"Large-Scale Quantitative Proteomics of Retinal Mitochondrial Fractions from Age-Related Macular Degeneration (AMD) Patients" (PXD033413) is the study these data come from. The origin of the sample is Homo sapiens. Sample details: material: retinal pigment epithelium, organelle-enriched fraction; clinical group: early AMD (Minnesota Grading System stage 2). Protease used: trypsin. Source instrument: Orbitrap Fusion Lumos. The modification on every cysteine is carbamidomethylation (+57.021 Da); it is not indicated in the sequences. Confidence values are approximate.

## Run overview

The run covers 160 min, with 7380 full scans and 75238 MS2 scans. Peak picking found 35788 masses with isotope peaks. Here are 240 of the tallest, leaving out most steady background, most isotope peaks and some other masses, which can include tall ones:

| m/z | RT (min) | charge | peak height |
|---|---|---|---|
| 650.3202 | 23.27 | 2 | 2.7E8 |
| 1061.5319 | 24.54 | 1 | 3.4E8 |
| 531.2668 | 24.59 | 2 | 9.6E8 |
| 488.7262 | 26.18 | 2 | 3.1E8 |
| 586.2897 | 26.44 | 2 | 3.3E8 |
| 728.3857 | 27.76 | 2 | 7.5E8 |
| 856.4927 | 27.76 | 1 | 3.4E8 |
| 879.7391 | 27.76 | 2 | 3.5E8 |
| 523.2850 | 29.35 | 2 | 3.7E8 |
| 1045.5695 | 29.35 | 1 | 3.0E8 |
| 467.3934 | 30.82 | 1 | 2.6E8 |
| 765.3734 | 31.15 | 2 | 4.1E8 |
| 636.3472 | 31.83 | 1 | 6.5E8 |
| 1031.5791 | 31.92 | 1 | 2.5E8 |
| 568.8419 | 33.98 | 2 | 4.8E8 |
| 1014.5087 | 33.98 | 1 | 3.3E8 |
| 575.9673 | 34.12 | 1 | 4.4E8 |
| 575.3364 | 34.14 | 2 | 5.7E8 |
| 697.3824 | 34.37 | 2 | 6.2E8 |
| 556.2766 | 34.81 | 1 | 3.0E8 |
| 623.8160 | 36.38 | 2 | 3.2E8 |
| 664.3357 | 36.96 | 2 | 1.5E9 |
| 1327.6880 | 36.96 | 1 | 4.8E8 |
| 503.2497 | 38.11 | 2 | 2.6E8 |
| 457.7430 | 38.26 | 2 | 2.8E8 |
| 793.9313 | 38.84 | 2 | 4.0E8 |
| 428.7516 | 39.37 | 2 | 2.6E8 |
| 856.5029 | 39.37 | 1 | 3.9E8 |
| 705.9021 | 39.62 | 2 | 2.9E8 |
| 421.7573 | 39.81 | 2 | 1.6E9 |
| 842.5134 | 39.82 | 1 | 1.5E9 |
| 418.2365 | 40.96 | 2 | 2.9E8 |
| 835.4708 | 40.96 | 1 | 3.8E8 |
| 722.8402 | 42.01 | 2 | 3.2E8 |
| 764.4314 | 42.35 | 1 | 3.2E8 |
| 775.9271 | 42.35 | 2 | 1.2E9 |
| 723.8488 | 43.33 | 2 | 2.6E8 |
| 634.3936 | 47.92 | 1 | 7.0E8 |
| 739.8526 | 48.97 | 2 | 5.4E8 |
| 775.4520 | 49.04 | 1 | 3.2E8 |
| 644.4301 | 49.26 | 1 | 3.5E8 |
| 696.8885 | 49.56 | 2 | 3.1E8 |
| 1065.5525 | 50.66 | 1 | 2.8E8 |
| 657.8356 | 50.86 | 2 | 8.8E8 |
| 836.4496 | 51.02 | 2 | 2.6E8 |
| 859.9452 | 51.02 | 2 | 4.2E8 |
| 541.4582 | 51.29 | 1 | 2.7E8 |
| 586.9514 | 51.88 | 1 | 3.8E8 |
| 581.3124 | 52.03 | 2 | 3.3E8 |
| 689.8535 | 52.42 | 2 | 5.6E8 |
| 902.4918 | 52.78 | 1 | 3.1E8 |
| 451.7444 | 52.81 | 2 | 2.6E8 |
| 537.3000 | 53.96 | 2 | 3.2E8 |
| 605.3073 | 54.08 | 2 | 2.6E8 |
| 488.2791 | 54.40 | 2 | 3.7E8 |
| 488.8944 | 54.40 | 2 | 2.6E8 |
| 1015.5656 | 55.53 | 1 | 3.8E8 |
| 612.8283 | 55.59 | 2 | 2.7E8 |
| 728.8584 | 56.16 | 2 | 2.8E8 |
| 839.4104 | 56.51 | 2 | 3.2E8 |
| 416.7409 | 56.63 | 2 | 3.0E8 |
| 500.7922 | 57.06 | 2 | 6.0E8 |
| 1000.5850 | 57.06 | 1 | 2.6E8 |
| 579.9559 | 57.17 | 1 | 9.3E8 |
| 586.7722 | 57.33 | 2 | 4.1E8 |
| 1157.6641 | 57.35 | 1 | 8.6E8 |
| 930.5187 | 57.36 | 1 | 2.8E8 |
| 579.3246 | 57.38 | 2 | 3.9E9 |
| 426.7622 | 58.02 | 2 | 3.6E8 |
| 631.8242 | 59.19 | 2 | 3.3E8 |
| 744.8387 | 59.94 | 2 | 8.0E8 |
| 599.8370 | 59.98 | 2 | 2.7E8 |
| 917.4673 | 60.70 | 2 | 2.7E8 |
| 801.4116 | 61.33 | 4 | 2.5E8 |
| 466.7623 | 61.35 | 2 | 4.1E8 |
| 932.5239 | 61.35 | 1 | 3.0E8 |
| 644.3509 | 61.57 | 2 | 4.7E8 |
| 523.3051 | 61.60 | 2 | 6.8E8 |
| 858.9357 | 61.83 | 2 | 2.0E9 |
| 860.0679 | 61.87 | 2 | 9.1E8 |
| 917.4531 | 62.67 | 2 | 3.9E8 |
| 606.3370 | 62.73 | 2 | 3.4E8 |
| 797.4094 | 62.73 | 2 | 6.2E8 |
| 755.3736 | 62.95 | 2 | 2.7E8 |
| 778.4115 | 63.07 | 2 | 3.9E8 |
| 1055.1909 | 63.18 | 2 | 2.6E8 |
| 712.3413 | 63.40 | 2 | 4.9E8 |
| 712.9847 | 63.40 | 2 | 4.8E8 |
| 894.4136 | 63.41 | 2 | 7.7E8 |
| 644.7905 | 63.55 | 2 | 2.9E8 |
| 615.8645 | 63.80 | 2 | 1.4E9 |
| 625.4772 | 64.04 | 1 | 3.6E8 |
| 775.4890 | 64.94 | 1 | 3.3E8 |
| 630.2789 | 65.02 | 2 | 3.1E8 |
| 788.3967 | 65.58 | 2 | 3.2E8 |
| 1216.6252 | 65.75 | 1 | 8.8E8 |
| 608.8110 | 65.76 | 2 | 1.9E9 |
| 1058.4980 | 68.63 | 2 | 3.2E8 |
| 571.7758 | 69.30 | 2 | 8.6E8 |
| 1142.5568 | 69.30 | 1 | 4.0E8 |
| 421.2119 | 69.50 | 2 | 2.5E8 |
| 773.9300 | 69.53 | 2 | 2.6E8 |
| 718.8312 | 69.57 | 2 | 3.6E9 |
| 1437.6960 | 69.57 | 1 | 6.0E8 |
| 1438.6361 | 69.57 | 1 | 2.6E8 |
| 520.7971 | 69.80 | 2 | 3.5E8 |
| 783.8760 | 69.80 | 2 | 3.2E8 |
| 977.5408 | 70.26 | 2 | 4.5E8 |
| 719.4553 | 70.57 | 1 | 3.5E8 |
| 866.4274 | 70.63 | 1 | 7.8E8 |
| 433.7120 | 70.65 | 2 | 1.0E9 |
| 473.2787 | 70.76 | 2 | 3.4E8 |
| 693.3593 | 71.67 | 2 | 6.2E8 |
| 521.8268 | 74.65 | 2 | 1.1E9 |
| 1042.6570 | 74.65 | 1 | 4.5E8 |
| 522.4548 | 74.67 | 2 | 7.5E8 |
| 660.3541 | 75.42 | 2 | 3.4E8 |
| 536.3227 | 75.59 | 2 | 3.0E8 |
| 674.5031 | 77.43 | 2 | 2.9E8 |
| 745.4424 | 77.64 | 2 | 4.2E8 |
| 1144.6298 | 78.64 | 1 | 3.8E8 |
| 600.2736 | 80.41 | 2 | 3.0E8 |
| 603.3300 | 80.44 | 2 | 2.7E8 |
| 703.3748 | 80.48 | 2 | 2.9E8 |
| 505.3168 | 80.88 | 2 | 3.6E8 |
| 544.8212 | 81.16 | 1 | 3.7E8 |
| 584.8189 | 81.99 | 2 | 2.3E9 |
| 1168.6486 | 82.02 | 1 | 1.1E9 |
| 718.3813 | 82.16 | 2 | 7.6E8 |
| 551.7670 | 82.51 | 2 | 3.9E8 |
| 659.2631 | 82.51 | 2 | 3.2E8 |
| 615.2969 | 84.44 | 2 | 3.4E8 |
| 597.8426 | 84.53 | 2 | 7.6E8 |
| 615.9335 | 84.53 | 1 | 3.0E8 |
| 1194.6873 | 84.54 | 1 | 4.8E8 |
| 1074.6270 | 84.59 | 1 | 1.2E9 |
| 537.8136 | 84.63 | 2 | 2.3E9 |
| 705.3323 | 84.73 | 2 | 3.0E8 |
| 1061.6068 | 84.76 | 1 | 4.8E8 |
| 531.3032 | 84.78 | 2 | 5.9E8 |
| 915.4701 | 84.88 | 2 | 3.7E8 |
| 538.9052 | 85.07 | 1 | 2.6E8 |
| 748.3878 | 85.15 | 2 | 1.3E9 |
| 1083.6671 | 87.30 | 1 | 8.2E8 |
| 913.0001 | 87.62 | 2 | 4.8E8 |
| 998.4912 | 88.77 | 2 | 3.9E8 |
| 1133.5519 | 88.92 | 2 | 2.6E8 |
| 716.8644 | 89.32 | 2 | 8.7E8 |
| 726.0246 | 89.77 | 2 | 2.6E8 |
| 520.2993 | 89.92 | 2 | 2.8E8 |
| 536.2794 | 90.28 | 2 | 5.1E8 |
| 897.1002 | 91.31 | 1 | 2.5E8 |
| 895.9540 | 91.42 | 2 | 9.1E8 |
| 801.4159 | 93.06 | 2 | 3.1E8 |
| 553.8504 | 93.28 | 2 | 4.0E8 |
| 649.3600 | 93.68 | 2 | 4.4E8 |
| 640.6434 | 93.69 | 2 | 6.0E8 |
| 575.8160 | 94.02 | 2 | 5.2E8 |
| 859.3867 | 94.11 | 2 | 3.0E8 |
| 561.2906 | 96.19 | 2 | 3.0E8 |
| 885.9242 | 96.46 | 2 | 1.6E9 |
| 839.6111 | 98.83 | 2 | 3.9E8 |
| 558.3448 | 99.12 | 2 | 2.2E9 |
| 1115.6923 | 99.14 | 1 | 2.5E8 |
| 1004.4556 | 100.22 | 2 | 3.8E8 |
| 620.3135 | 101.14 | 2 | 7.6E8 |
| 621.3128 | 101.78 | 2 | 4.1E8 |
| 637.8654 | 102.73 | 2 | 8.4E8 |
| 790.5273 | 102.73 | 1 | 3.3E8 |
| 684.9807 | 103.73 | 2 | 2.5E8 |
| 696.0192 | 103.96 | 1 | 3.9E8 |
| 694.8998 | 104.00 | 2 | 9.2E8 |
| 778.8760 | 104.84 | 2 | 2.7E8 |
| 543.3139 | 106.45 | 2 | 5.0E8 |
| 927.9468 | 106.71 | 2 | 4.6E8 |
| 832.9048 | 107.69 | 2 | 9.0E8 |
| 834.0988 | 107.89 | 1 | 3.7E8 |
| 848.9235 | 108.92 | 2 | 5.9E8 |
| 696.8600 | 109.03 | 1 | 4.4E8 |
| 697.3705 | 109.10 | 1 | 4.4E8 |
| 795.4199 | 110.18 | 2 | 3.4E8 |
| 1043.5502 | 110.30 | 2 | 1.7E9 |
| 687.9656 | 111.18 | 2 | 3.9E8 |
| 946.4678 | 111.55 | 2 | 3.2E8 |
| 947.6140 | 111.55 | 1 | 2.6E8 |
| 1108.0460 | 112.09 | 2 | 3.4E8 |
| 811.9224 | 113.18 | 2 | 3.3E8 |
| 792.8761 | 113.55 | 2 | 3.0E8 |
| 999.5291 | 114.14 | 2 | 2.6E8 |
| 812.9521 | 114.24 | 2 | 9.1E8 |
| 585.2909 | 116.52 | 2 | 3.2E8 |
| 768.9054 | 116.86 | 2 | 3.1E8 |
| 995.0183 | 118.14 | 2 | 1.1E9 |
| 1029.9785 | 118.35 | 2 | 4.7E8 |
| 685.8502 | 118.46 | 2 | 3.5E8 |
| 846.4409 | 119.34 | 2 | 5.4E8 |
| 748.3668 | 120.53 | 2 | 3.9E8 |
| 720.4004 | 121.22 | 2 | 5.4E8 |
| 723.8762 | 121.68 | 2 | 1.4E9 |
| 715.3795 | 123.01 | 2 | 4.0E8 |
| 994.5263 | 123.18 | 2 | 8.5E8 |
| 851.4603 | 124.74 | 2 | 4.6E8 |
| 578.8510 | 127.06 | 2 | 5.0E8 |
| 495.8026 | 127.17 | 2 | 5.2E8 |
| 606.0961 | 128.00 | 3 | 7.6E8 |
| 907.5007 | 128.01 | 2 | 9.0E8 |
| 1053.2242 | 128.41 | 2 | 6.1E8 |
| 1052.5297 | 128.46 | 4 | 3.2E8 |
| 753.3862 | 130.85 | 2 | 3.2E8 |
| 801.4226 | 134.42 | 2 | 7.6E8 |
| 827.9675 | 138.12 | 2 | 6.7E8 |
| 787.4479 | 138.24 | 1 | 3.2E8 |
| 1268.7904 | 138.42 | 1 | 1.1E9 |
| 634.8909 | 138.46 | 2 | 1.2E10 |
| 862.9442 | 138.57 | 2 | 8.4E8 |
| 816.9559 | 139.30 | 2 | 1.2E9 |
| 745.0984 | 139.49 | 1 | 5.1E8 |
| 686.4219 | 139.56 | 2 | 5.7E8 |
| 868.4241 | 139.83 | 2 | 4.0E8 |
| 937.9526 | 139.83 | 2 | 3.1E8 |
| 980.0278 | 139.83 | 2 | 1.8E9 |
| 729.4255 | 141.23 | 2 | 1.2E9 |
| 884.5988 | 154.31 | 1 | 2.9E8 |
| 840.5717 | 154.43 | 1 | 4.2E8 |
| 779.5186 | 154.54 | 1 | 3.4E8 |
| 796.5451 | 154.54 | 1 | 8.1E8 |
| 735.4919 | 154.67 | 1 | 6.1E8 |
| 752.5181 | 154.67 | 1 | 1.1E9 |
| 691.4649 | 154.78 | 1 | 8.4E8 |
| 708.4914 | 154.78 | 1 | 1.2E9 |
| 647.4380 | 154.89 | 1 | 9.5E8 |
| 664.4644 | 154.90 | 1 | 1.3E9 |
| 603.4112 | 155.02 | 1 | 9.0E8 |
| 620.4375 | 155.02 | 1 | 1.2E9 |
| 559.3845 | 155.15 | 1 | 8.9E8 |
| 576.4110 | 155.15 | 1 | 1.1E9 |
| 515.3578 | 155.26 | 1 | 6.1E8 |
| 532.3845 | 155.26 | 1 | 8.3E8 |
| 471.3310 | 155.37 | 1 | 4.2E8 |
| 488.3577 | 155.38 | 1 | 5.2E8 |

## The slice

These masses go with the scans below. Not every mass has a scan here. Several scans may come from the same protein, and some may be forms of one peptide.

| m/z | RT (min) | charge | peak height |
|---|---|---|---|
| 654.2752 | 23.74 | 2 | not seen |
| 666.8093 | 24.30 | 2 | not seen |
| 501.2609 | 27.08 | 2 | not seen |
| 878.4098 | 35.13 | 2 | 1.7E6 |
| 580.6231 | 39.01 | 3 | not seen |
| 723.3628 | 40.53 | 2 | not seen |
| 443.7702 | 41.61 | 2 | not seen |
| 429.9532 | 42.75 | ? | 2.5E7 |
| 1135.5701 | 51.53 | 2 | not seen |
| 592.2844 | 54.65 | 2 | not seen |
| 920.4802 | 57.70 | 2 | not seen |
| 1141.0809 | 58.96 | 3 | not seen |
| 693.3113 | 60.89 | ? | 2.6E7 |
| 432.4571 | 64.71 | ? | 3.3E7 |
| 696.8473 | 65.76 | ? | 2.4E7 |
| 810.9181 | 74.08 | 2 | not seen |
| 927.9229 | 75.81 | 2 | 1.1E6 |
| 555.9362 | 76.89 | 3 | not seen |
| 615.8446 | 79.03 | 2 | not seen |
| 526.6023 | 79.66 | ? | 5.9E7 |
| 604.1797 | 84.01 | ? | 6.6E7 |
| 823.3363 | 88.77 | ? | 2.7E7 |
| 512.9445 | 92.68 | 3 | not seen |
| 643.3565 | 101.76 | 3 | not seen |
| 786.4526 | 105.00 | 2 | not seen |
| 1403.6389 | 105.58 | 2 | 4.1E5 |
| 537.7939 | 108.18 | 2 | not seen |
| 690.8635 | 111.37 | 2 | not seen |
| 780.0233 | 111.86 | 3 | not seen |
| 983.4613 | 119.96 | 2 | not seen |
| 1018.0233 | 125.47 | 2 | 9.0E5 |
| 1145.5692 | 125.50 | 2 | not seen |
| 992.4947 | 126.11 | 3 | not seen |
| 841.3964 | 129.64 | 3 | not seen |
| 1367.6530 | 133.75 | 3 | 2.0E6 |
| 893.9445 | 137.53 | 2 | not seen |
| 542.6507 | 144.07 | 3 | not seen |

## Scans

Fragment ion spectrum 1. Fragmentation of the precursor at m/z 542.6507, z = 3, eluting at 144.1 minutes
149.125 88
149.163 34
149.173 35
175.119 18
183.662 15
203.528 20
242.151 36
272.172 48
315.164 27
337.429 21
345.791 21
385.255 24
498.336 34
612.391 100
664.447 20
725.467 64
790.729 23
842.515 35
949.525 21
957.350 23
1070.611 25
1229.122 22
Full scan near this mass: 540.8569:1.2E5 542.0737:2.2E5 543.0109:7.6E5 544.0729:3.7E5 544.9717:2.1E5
Peak labels: y1 at 175.119, int IQ at 242.151, y2 at 272.172, b3 at 315.164, y3 at 385.255, y4 at 498.336, y5 at 612.391, y6 at 725.467
First choice: NSLIQMTILNLLPR (99%)
From: Serine/threonine-protein kinase mTOR (MTOR, P42345)

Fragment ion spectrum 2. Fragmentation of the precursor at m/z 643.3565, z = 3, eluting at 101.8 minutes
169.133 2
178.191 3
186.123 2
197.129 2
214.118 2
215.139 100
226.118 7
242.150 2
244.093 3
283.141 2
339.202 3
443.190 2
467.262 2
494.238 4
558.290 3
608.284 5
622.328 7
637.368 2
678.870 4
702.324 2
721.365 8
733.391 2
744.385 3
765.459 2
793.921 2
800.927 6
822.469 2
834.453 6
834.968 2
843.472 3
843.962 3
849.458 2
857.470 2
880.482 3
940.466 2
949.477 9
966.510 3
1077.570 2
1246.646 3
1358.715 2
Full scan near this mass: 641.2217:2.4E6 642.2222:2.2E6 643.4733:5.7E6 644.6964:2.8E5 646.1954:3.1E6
Peak labels: y2-H2O at 197.129, y2 at 215.139, int PQ at 226.118, int QL at 242.150, b2 at 244.093, int PQL at 339.202, int PQLQ at 467.262, b4 at 494.238, b5 at 608.284, int PQLQGI at 637.368, b6 at 721.365, b14++ at 800.927, b7 at 834.453, b15++ at 857.470, b8 at 949.477, b9 at 1077.570
First choice: NELHNLLDKPQLQGIPV (99%)
From: ADP-ribosylation factor-like protein 8A (ARL8A, Q96BM9) (or a close relative)

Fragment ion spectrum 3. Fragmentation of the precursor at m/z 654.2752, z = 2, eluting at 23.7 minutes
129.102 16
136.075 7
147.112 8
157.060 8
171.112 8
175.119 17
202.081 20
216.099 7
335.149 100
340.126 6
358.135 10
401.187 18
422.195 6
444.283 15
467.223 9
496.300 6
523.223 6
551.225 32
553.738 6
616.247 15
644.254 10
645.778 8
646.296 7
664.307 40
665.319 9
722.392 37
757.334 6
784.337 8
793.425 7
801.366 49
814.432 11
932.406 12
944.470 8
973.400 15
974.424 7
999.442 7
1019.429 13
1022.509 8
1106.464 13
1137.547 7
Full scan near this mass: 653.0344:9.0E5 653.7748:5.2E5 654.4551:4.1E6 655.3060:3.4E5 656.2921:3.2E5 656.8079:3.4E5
Peak labels: y1 at 175.119, b2 at 202.081, y2 at 335.149, b4-H2O at 358.135, y6++ at 401.187, int HITD at 467.223, y4 at 551.225, y9++ at 553.738, a6 at 616.247, b6 at 644.254, y5-H2O at 646.296, y5 at 664.307, b7 at 757.334, y6-NH3 at 784.337, y6 at 801.366, y7 at 932.406, b9 at 973.400, y8 at 1019.429, y9 at 1106.464
First choice: SNSSMHITDCR (99%)
From: Ribonuclease pancreatic (RNASE1, P07998)

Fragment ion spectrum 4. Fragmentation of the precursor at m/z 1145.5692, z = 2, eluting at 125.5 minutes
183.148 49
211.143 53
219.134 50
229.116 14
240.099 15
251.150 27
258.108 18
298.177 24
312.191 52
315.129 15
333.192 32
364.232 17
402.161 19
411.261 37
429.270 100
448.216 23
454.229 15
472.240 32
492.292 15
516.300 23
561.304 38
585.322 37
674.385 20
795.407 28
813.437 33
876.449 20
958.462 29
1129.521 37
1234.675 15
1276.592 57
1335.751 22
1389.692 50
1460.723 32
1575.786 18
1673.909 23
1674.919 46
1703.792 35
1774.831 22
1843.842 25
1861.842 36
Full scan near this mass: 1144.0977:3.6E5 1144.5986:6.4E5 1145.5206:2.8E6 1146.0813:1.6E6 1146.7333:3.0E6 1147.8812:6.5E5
Peak labels: int PL-CO at 183.148, int PL at 211.143, y2 at 219.134, b2 at 251.150, int SPL at 298.177, int PLT at 312.191, int ANE at 315.129, b3 at 364.232, int NEAS at 402.161, y4-H2O at 411.261, y4 at 429.270, b4 at 492.292, y5 at 516.300, b5-H2O at 561.304, b7 at 795.407, b8 at 958.462, b10 at 1129.521, b11 at 1276.592, b12 at 1389.692, b13 at 1460.723, b15 at 1703.792, b16 at 1774.831, b17-H2O at 1843.842, b17 at 1861.842
First choice: LHLQSTDYGNFLANEASPLTV (99%)
From: V-type proton ATPase subunit d 1 (ATP6V0D1, P61421)

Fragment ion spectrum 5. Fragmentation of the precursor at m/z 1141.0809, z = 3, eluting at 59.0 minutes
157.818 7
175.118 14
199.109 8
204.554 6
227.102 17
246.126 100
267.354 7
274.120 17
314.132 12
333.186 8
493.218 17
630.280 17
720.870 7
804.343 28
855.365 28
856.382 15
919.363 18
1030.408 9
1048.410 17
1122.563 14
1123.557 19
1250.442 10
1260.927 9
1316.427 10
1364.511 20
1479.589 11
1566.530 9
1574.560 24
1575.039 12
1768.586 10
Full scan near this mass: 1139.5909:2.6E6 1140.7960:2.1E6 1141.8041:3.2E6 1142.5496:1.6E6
Peak labels: y1 at 175.118, int PE-CO at 199.109, int PE at 227.102, a2 at 246.126, b2 at 274.120, int PES at 314.132, y3 at 333.186, y4 at 493.218, y5 at 630.280, y7 at 804.343, y8 at 919.363, y9-H2O at 1030.408, y9 at 1048.410, y21++ at 1260.927, y22-NH3++ at 1316.427, y12 at 1364.511, y26++ at 1574.560, y15 at 1768.586
First choice: CIPESWQCDTFNDCEDNSDEDSSHCASR (90%)
From: Low-density lipoprotein receptor-related protein 2 (LRP2, P98164)

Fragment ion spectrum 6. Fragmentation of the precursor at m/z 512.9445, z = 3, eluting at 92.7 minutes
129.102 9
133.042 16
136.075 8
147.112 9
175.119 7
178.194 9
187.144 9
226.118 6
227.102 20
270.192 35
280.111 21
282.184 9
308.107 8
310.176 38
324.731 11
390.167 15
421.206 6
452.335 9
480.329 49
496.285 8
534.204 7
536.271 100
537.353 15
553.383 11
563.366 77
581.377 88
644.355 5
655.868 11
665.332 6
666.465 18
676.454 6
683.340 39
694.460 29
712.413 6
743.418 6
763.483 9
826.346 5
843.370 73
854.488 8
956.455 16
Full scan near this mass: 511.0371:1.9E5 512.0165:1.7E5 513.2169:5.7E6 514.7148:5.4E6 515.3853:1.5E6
Peak labels: y1-H2O at 129.102, immonium C(cam) at 133.042, immonium Y at 136.075, y1 at 147.112, b3-H2O++ at 175.119, int PE at 227.102, b2 at 270.192, int CF-CO at 280.111, b5-H2O++ at 282.184, int CF at 308.107, y2 at 310.176, int PEY at 390.167, y3-H2O at 421.206, a4 at 452.335, b4 at 480.329, int CFPE at 534.204, y4 at 536.271, a5 at 553.383, b5-H2O at 563.366, b5 at 581.377, y5-H2O at 665.332, a6 at 666.465, b6-H2O at 676.454, y5 at 683.340, b6 at 694.460, y6-NH3 at 826.346, y6 at 843.370, b7 at 854.488, y7 at 956.455
First choice: RIPLTICFPEYK (99%)
From: Guanine nucleotide-binding protein G(z) subunit alpha (GNAZ, P19086)

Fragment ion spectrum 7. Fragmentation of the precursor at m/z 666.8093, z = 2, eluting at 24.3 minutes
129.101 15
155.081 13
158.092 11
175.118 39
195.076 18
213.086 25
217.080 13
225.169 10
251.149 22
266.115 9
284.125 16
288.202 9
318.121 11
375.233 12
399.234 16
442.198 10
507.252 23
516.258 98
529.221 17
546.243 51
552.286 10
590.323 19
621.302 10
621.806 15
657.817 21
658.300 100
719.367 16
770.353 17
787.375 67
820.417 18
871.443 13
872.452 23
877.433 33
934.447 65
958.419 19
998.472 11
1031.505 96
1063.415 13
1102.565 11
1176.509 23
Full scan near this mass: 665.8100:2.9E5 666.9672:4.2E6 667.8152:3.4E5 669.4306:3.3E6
Peak labels: y1-NH3 at 158.092, y1 at 175.118, y2-NH3 at 318.121, b3 at 399.234, y4-NH3 at 529.221, y4 at 546.243, prec-NH3++ at 658.300, b6-NH3 at 770.353, b6 at 787.375, b8 at 998.472, y9 at 1176.509
First choice: RLECVEPNCR (99%)
From: Large ribosomal subunit protein eL42 (RPL36A, P83881) (or a close relative)

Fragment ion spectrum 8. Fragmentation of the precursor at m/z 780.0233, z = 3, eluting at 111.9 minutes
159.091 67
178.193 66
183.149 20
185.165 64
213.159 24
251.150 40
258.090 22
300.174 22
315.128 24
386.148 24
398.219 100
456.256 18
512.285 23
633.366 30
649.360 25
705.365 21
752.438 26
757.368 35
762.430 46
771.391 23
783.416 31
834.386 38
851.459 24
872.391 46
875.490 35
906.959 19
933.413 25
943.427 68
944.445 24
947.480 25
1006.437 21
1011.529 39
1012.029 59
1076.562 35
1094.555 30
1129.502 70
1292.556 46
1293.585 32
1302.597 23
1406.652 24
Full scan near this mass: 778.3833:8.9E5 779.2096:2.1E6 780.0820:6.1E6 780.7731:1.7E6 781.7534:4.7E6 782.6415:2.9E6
Peak labels: immonium W at 159.091, a2 at 185.165, b2 at 213.159, int PCQ at 386.148, y4 at 456.256, y6 at 757.368, y7 at 872.391, b8 at 933.413, y8 at 943.427, y9 at 1129.502, y10 at 1292.556
First choice: VLDPCQGYLYWADWDTHAK (90%)
From: Low-density lipoprotein receptor-related protein 2 (LRP2, P98164)

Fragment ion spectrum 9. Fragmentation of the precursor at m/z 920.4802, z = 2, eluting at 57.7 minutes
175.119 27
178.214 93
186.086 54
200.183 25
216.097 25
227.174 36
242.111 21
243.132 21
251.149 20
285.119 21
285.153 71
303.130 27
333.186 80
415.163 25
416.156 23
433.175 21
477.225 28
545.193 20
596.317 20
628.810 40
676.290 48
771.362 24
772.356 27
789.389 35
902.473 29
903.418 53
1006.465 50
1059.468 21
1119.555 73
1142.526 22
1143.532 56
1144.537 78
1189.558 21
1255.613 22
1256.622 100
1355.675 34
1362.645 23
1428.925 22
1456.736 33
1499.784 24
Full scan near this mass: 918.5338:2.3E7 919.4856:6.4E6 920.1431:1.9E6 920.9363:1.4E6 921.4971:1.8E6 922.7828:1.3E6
Peak labels: y1 at 175.119, b2 at 186.086, b3 at 285.153, y3 at 333.186, y11++ at 628.810, y9 at 1006.465, y10 at 1119.555, y11 at 1256.622, y12 at 1355.675, y13 at 1456.736
First choice: GQVVTVHLQTSLEN[Deamidated]GTR (98%)
From: Peptidyl-prolyl cis-trans isomerase FKBP8 (FKBP8, Q14318)

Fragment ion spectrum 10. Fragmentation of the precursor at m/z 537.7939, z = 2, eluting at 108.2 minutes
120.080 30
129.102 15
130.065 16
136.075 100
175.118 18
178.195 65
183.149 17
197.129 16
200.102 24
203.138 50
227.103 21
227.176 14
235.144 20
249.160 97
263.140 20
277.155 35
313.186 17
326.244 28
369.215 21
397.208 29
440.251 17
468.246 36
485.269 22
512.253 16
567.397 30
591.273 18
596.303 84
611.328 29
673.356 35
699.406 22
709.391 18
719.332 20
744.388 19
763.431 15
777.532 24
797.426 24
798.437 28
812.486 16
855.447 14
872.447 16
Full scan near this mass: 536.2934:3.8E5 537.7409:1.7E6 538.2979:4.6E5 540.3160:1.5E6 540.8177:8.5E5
Peak labels: immonium Y at 136.075, y2 at 203.138, a2 at 249.160, b2 at 277.155, y3-H2O at 313.186, int PEGL at 397.208, int PEGLA at 468.246, int PEGLAQ at 596.303, b6 at 673.356, b7 at 744.388, y8 at 798.437, b8 at 872.447
First choice: LYPEGLAQLA (65%) or anything else (35%)
From: V-type proton ATPase subunit d 1 (ATP6V0D1, P61421), if the peptide is right

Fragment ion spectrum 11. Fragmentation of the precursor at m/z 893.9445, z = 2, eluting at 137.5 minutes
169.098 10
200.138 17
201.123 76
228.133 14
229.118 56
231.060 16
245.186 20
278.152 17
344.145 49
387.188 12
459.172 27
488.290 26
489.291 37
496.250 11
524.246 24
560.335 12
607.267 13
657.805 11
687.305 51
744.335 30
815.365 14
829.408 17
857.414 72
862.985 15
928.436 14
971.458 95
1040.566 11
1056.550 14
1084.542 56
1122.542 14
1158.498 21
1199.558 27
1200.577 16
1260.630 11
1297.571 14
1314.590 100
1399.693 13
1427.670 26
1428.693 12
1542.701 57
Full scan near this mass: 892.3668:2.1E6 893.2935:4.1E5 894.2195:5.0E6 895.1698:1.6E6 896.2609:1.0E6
Peak labels: int IN-CO at 200.138, int VT at 201.123, int IN at 228.133, int ID at 229.118, int DD at 231.060, y2 at 245.186, int IDD at 344.145, b4 at 387.188, int DDID at 459.172, a5 at 496.250, b5 at 524.246, b12++ at 657.805, b6 at 687.305, b7 at 744.335, b8 at 857.414, b9 at 971.458, a10 at 1056.550, b10 at 1084.542, b11 at 1199.558, b12-NH3 at 1297.571, b12 at 1314.590, b13 at 1427.670, b14 at 1542.701
First choice: GVTEHYGINIDDIDLI (99%)
From: Serine palmitoyltransferase 1 (SPTLC1, O15269)

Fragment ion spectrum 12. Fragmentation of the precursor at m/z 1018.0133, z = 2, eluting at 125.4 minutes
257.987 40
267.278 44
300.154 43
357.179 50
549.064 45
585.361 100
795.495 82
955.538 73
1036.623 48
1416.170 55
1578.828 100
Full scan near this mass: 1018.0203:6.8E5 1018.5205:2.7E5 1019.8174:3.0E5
Peak labels: b3 at 300.154, y5 at 585.361, y7 at 795.495, y8 at 955.538
First choice: EGLYMNTGTICPLPELVK (60%) or anything else (40%)
From: Serine palmitoyltransferase 1 (SPTLC1, O15269), if the peptide is right

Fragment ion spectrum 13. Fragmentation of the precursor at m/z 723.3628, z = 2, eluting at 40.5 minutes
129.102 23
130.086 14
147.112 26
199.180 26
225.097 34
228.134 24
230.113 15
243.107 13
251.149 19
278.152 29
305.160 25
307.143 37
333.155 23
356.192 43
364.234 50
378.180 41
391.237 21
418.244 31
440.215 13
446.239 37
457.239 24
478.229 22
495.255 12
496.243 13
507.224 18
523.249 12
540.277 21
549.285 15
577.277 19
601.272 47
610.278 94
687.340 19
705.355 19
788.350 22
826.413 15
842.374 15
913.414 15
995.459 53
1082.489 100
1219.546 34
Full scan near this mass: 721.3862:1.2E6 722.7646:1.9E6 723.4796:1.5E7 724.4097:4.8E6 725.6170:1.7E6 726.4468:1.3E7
Peak labels: y1-H2O at 129.102, y1-NH3 at 130.086, y1 at 147.112, a2 at 199.180, int HS at 225.097, int NL at 228.134, int IH at 251.149, y2 at 307.143, b3 at 364.234, y3 at 378.180, y4 at 507.224, y11-H2O++ at 601.272, y11++ at 610.278, b8 at 826.413, y9 at 995.459, y10 at 1082.489, y11 at 1219.546
First choice: IIHSGGFNLEACK (99%)
From: Guanine nucleotide-binding protein G(z) subunit alpha (GNAZ, P19086)

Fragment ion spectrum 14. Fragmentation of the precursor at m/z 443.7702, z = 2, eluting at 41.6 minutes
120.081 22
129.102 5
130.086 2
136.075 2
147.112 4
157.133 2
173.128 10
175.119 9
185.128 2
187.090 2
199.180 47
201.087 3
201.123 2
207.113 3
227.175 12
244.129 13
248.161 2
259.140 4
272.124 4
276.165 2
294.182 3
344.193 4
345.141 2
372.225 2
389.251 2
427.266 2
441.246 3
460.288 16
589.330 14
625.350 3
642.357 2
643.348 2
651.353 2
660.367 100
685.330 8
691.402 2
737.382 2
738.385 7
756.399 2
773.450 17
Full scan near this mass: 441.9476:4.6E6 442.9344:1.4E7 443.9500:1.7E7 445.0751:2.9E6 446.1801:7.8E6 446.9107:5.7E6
Peak labels: int IA-CO at 157.133, y1 at 175.119, int IA at 185.128, a2 at 199.180, int AE at 201.087, b2 at 227.175, y2-NH3 at 259.140, int AEA at 272.124, y2 at 276.165, y3-NH3 at 372.225, y3 at 389.251, y4 at 460.288, y5 at 589.330, y6-H2O at 642.357, y6 at 660.367, y7 at 773.450
First choice: IIAEALTR (99%)
From: BOS complex subunit NCLN (NCLN, Q969V3)

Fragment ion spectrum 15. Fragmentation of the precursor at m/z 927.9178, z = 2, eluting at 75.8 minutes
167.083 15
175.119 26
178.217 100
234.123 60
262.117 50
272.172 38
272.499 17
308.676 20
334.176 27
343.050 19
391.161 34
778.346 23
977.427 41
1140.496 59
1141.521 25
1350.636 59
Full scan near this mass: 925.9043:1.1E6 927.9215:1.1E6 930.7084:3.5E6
Peak labels: a2 at 234.123, b2 at 262.117, b3 at 391.161, y6 at 778.346, y8 at 977.427, y9 at 1140.496, y11 at 1350.636
First choice: NFENPIYAQMENEQK (90%)
From: Low-density lipoprotein receptor-related protein 2 (LRP2, P98164)

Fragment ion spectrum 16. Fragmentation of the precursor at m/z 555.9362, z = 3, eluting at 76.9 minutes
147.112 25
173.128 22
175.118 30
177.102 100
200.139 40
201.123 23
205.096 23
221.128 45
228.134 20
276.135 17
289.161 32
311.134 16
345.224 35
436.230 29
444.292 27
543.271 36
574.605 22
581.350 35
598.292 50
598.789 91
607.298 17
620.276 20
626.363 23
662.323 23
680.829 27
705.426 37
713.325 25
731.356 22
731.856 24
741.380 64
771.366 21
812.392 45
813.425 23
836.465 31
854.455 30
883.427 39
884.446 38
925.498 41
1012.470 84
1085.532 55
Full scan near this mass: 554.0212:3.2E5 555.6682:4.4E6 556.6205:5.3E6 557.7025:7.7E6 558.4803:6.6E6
Peak labels: y1 at 175.118, a2 at 177.102, b2 at 205.096, int FQ at 276.135, y3 at 345.224, y4 at 444.292, y9++ at 543.271, y5 at 581.350, y10-NH3++ at 598.789, y10++ at 607.298, y11++ at 680.829, y12++ at 731.356, y12++ isotope at 731.856, y6 at 741.380, y7 at 854.455, y8 at 925.498, y9 at 1085.532
First choice: GFTFQCAICHVAVR (99%)
From: GATOR2 complex protein WDR59 (WDR59, Q6PJI9)

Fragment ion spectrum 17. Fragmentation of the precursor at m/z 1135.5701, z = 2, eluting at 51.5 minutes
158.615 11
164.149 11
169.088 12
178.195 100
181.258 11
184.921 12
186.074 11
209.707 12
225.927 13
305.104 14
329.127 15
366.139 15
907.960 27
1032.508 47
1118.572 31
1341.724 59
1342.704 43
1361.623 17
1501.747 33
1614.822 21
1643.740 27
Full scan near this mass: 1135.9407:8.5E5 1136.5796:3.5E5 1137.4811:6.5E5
Peak labels: int PAC at 329.127, y12 at 1032.508, y15 at 1341.724, y16 at 1501.747, y17 at 1614.822
First choice: AGKPACALCPLVGGTSTGGPATAR (60%) or anything else (40%)
From: E3 ubiquitin-protein ligase TRIM56 (TRIM56, Q9BRZ2), if the peptide is right

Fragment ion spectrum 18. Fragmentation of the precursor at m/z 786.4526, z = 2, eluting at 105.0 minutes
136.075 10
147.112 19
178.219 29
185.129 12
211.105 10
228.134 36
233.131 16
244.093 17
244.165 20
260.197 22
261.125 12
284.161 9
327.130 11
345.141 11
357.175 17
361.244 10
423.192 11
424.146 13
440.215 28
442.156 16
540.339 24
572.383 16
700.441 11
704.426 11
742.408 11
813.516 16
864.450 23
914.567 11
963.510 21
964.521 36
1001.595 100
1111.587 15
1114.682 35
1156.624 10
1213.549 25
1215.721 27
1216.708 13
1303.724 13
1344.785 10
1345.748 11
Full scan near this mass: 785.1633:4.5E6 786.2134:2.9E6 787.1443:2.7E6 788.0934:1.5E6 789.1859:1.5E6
Peak labels: y1 at 147.112, int AI at 185.129, b2-NH3 at 211.105, b2 at 228.134, int NE at 244.093, y2 at 260.197, int NET-H2O at 327.130, int NET at 345.141, b3 at 357.175, b4-H2O at 440.215, y5 at 572.383, y6 at 700.441, y7 at 813.516, y8 at 914.567, y9 at 1001.595, y10 at 1114.682, y11 at 1215.721, y12 at 1344.785
First choice: LNETISTLQQAILK (99%)
From: Calmodulin-regulated spectrin-associated protein 1 (CAMSAP1, Q5T5Y3)

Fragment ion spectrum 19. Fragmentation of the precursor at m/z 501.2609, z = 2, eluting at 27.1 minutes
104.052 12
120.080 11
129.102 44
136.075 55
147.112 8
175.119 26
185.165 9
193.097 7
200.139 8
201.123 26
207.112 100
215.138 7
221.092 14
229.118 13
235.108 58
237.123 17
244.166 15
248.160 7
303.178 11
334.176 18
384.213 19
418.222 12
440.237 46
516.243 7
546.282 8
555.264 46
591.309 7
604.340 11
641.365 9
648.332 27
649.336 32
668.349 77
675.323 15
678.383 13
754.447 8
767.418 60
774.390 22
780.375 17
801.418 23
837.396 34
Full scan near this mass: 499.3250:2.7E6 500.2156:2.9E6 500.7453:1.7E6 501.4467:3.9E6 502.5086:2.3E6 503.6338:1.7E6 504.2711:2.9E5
Peak labels: immonium F at 120.080, y1 at 175.119, int ID-CO at 201.123, a2 at 207.112, int ID at 229.118, b2 at 235.108, y2 at 303.178, b3 at 334.176, y6++ at 384.213, y3 at 440.237, y4 at 555.264, y5 at 668.349, y6 at 767.418
First choice: SFVIDHQR (99%)
From: Serine palmitoyltransferase 1 (SPTLC1, O15269)

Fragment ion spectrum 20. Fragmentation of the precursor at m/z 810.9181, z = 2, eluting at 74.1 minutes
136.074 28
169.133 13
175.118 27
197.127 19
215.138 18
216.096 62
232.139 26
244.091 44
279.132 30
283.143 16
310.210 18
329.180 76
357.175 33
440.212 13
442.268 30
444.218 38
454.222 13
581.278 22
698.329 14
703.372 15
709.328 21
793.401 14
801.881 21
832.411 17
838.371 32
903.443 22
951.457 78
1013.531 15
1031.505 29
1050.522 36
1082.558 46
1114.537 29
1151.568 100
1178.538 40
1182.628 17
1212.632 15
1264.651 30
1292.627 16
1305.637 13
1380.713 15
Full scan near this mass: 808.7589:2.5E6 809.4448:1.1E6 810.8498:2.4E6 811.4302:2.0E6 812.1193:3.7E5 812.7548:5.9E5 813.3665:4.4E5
Peak labels: y1 at 175.118, int IT-H2O at 197.127, int IT at 215.138, a3 at 216.096, y2 at 232.139, b3 at 244.091, a4 at 329.180, b4 at 357.175, y4 at 444.218, y5 at 581.278, y6 at 709.328, y7 at 838.371, y8 at 951.457, y9 at 1050.522, y10 at 1151.568, y11 at 1264.651
First choice: AGDIITVLEQHPDGR (99%)
From: Caskin-1 (CASKIN1, Q8WXD9)

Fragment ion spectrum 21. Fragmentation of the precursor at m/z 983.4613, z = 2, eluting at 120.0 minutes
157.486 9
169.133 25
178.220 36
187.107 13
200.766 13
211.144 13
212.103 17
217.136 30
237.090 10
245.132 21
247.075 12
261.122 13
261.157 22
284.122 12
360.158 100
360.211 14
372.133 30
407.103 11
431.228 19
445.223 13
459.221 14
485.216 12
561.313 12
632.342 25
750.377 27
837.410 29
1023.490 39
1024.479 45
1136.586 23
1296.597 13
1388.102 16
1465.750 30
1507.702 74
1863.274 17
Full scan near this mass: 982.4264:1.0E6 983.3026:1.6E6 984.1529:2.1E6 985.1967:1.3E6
Peak labels: int PN at 212.103, a2 at 217.136, b2 at 245.132, int MD at 247.075, y2 at 261.157, b3 at 360.158, int PNC at 372.133, int PNCI at 485.216, y7 at 750.377, y8 at 837.410, y9 at 1023.490, y10 at 1136.586, y11 at 1296.597, y13 at 1507.702
First choice: LMDVPNCIWSGGFEVNK (99%)
From: Intermembrane lipid transfer protein VPS13D (VPS13D, Q5THJ4)

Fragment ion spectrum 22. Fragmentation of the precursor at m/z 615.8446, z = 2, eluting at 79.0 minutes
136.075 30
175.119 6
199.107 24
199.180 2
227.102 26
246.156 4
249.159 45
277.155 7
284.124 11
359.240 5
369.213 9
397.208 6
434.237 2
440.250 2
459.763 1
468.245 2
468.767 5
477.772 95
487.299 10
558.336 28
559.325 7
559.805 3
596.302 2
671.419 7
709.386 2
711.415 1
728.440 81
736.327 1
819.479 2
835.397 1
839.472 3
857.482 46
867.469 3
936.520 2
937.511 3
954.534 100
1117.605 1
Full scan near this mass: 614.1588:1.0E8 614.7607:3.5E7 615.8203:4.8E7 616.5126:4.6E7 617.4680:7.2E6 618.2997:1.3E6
Peak labels: immonium Y at 136.075, y1 at 175.119, int PE-CO at 199.107, int PE at 227.102, y2 at 246.156, a2 at 249.159, b2 at 277.155, int PEG at 284.124, y3 at 359.240, int PEGL at 397.208, int PEGLA at 468.245, y9-H2O++ at 468.767, y9++ at 477.772, y4 at 487.299, y5 at 558.336, int PEGLAQ at 596.302, y6 at 671.419, y7-NH3 at 711.415, y7 at 728.440, y8-H2O at 839.472, y8 at 857.482, y9-H2O at 936.520, y9-NH3 at 937.511, y9 at 954.534, y10 at 1117.605
First choice: LYPEGLAQLAR (99%)
From: V-type proton ATPase subunit d 1 (ATP6V0D1, P61421)

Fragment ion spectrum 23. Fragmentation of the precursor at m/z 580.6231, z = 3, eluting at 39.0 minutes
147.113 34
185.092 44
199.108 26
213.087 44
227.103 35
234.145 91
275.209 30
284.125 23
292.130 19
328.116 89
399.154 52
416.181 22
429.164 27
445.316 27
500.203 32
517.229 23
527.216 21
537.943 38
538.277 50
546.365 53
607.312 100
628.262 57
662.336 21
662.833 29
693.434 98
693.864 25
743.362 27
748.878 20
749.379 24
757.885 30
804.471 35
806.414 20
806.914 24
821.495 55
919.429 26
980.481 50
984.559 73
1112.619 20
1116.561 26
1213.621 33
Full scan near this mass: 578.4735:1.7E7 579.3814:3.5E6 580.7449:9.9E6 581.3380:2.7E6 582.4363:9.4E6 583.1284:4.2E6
Peak labels: y1 at 147.113, y2 at 275.209, int GPE at 284.125, int PESD at 429.164, y4 at 445.316, int PESDA at 500.203, y14+++ at 537.943, y14+++ isotope at 538.277, y5 at 546.365, b7 at 628.262, y6 at 693.434, y13-H2O++ at 748.878, y13-H2O++ isotope at 749.379, y13++ at 757.885, y7-NH3 at 804.471, y14++ at 806.414, y14++ isotope at 806.914, y7 at 821.495, y8 at 984.559, y9 at 1112.619
First choice: AGPESDAQYQFTGIKK (99%)
From: ATP synthase F(0) complex subunit k, mitochondrial (ATP5MK, Q96IX5)

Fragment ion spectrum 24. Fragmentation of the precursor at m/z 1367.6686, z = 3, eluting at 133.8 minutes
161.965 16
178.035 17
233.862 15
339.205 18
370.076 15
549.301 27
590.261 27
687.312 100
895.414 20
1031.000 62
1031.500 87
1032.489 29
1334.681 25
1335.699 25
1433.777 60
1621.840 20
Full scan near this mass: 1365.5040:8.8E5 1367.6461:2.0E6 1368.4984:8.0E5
Peak labels: int PQL at 339.205, y5 at 590.261, y6 at 687.312, b12 at 1334.681, b13 at 1433.777
First choice: ITSVVQQHQEALVPAQPQLNVCNWAVMNWAPPGCEK isolated at M+1 (60%) or anything else (40%)
From: N-acetylgalactosamine-6-sulfatase (GALNS, P34059), if the peptide is right

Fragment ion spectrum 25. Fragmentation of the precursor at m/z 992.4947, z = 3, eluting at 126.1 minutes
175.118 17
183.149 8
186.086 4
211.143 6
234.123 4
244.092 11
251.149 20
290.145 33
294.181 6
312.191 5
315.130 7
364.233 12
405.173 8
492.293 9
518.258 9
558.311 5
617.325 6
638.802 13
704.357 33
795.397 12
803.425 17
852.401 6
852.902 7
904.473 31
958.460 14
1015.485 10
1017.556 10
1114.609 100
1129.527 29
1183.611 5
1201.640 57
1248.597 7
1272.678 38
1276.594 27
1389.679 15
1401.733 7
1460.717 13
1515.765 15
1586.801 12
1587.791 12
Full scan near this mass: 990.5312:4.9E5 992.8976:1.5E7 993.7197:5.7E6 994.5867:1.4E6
Relative to scan 4, this peptide measures about 685.34 Da heavier. Shared peaks include scan 4's b3, b4, b7, b8, b10, b11, b12 and b13. Moved by the same mass: that scan's y2 to 904.473 (y8 here), y4 to 1114.609 (y10 here), y5 to 1201.640 (y11 here).
Peak labels: y1 at 175.118, int PL-CO at 183.149, int AN at 186.086, int PL at 211.143, int NE at 244.092, b2 at 251.149, y2 at 290.145, int PLT-H2O at 294.181, int PLT at 312.191, int ANE at 315.130, b3 at 364.233, y3 at 405.173, b4 at 492.293, y4 at 518.258, y5 at 617.325, b11++ at 638.802, y6 at 704.357, b7 at 795.397, y7 at 803.425, b15++ at 852.401, b15++ isotope at 852.902, y8 at 904.473, b8 at 958.460, b9 at 1015.485, y9 at 1017.556, y10 at 1114.609, b10 at 1129.527, y11 at 1201.640, a11 at 1248.597, y12 at 1272.678, b11 at 1276.594, b12 at 1389.679, y13 at 1401.733, b13 at 1460.717, y14 at 1515.765, y15 at 1586.801, y15 isotope at 1587.791
First choice: LHLQSTDYGNFLANEASPLTVSVIDDR (99%)
From: V-type proton ATPase subunit d 1 (ATP6V0D1, P61421)

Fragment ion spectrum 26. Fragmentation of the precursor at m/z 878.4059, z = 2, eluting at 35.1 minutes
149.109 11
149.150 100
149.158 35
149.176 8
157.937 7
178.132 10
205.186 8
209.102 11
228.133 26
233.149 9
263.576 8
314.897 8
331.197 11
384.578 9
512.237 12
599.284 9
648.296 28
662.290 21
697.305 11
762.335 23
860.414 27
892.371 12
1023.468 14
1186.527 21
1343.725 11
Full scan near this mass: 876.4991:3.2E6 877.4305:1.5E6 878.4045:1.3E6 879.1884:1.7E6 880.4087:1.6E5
Peak labels: b2 at 228.133, y2 at 233.149, b9++ at 512.237, b5 at 599.284, b11++ at 662.290, b13++ at 762.335, b9 at 1023.468, b10 at 1186.527
First choice: LNFSHGTHEYHAETI (90%)
From: Pyruvate kinase PKM (PKM, P14618)

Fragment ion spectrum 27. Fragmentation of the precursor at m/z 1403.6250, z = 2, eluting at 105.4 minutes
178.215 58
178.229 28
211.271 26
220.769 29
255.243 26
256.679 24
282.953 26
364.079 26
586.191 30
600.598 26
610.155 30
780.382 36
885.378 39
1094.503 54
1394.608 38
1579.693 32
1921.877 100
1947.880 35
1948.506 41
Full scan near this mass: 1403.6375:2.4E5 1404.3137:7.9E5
Peak labels: b5-H2O at 586.191, y6 at 780.382, b8 at 885.378, y9 at 1094.503, prec-H2O++ at 1394.608, y13 at 1579.693, y17 at 1921.877
First choice: QECGEPALPSASEEQVAQDTEEVFR (60%) or anything else (40%)
From: Bcl-2 homologous antagonist/killer (BAK1, Q16611), if the peptide is right

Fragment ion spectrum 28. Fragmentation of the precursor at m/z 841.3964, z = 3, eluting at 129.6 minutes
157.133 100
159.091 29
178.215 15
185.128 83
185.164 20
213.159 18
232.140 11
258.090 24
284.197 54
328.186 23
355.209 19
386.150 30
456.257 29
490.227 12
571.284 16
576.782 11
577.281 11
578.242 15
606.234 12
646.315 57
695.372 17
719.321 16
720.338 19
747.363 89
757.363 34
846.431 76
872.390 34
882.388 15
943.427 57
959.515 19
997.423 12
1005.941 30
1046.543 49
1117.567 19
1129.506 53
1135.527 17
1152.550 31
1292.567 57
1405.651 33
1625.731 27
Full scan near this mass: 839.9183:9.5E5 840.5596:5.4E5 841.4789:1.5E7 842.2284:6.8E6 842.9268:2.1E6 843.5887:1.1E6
Compared with scan 8, the neutral mass is about 184.12 Da heavier. Recurring here: scan 8's y4, y6, y7, y8, y9 and y10.
Peak labels: a2 at 157.133, immonium W at 159.091, b2 at 185.128, int IV-CO at 185.164, int IV at 213.159, int PC at 258.090, b3 at 284.197, int VLD at 328.186, y3 at 355.209, int PCQ at 386.150, y4 at 456.257, y5 at 571.284, int PCQGY at 606.234, int PCQGYL at 719.321, y6 at 757.363, y7 at 872.390, y8 at 943.427, y16-NH3++ at 997.423, y16++ at 1005.941, y9 at 1129.506, y10 at 1292.567, y11 at 1405.651, y13 at 1625.731
First choice: AIVLDPCQGYLYWADWDTHAK (99%)
From: Low-density lipoprotein receptor-related protein 2 (LRP2, P98164)

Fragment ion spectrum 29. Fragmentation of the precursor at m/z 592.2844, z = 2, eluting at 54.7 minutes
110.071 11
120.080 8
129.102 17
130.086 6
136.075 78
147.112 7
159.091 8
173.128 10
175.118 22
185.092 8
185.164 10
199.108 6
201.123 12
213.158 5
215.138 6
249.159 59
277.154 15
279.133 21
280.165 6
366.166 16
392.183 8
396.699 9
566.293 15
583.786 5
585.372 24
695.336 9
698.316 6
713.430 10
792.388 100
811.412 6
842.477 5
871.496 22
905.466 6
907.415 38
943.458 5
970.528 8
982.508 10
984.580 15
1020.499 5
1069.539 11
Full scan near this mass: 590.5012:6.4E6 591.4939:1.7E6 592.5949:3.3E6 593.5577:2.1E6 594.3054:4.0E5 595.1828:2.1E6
Peak labels: immonium Y at 136.075, y1 at 175.118, a2 at 249.159, b2 at 277.154, b3 at 392.183, y6++ at 396.699, y4 at 566.293, y5 at 695.336, y6 at 792.388, y7 at 907.415, y8 at 1020.499
First choice: YLDPEYIDR (99%)
From: Dynactin subunit 3 (DCTN3, O75935)
Probable co-eluting peptide: VTLGTQPTVLR (2+, m/z 592.85): b2 at 201.123, y5 at 585.372, y6 at 713.430, y8 at 871.496, y9 at 984.580

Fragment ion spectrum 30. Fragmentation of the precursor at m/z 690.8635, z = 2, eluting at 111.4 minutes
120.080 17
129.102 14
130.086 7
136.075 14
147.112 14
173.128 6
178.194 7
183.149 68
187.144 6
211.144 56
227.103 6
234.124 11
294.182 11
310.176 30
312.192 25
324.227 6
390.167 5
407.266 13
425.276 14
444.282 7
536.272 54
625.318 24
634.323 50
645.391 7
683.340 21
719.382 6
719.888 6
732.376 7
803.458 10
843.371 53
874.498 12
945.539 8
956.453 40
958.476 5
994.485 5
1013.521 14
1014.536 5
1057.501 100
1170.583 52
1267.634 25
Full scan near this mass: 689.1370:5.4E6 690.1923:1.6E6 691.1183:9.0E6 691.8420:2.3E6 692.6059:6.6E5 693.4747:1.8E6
Against scan 6, this peptide measures about 156.10 Da lighter. The peaks in common include that scan's y1, y2, y4, y5, y6 and y7. Shifted by that mass: scan 6's b4 to 324.227 (b3 here), b5 to 425.276 (b4 here).
Peak labels: immonium F at 120.080, y1-H2O at 129.102, y1-NH3 at 130.086, immonium Y at 136.075, y1 at 147.112, a2 at 183.149, b2 at 211.144, int PE at 227.103, int PLT-H2O at 294.182, y2 at 310.176, int PLT at 312.192, b3 at 324.227, int PEY at 390.167, b4-H2O at 407.266, b4 at 425.276, y4 at 536.272, y10-H2O++ at 625.318, y10++ at 634.323, y5 at 683.340, int PLTICF at 732.376, y6 at 843.371, y7 at 956.453, y8 at 1057.501, y9 at 1170.583, y10 at 1267.634
First choice: IPLTICFPEYK (99%)
From: Guanine nucleotide-binding protein G(z) subunit alpha (GNAZ, P19086)

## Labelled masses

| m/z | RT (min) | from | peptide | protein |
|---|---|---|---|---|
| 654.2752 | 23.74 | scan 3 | SNSSMHITDCR | RNASE1 |
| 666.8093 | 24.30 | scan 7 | RLECVEPNCR | RPL36A (or a close relative) |
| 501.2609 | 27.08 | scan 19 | SFVIDHQR | SPTLC1 |
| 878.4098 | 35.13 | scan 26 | LNFSHGTHEYHAETI | PKM |
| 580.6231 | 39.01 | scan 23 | AGPESDAQYQFTGIKK | ATP5MK |
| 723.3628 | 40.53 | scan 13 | IIHSGGFNLEACK | GNAZ |
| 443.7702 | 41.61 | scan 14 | IIAEALTR | NCLN |
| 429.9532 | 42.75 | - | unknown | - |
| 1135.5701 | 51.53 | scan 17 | AGKPACALCPLVGGTSTGGPATAR (uncertain) | TRIM56, if the peptide is right |
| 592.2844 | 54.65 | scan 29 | YLDPEYIDR | DCTN3 |
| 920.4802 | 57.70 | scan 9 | GQVVTVHLQTSLEN[Deamidated]GTR | FKBP8 |
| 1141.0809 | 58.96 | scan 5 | CIPESWQCDTFNDCEDNSDEDSSHCASR | LRP2 |
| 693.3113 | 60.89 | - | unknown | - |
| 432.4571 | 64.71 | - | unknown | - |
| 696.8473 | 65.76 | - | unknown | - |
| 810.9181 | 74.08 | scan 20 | AGDIITVLEQHPDGR | CASKIN1 |
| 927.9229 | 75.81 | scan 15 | NFENPIYAQMENEQK | LRP2 |
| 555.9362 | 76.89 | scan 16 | GFTFQCAICHVAVR | WDR59 |
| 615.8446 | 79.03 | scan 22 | LYPEGLAQLAR | ATP6V0D1 |
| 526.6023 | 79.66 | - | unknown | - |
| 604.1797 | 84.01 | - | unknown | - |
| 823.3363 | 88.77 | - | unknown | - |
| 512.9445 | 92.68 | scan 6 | RIPLTICFPEYK | GNAZ |
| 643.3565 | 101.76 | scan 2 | NELHNLLDKPQLQGIPV | ARL8A (or a close relative) |
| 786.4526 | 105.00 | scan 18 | LNETISTLQQAILK | CAMSAP1 |
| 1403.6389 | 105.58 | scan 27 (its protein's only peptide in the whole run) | QECGEPALPSASEEQVAQDTEEVFR (uncertain) | BAK1, if the peptide is right (rests on one peptide) |
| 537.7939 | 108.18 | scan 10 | LYPEGLAQLA (uncertain) | ATP6V0D1, if the peptide is right |
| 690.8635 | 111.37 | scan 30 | IPLTICFPEYK | GNAZ |
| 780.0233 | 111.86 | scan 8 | VLDPCQGYLYWADWDTHAK | LRP2 |
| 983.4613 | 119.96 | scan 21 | LMDVPNCIWSGGFEVNK | VPS13D |
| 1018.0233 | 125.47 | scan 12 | EGLYMNTGTICPLPELVK (uncertain) | SPTLC1, if the peptide is right |
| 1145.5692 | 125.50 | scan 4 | LHLQSTDYGNFLANEASPLTV | ATP6V0D1 |
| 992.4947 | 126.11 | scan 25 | LHLQSTDYGNFLANEASPLTVSVIDDR | ATP6V0D1 |
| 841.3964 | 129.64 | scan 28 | AIVLDPCQGYLYWADWDTHAK | LRP2 |
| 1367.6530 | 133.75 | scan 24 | ITSVVQQHQEALVPAQPQLNVCNWAVMNWAPPGCEK isolated at M+1 (uncertain) | GALNS, if the peptide is right |
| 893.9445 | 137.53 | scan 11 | GVTEHYGINIDDIDLI | SPTLC1 |
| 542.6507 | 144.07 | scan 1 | NSLIQMTILNLLPR | MTOR |

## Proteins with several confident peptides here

- Scans 4, 22 and 25: 3 peptides of V-type proton ATPase subunit d 1 (ATP6V0D1, P61421). These scans cover residues 47-73 and 247-257 of its 351 residues. Scan 10 may belong here too.
- Scans 5, 8, 15 and 28: 4 peptides of Low-density lipoprotein receptor-related protein 2 (LRP2, P98164). These scans cover residues 2511-2531, 3606-3633 and 4592-4606 of its 4655 residues.
- Scans 6, 13 and 30: 3 peptides of Guanine nucleotide-binding protein G(z) subunit alpha (GNAZ, P19086). These scans cover residues 55-67 and 281-292 of its 355 residues.
- Scans 11 and 19: 2 peptides of Serine palmitoyltransferase 1 (SPTLC1, O15269). These scans cover residues 288-303 and 322-329 of its 473 residues. Scan 12 may belong here too.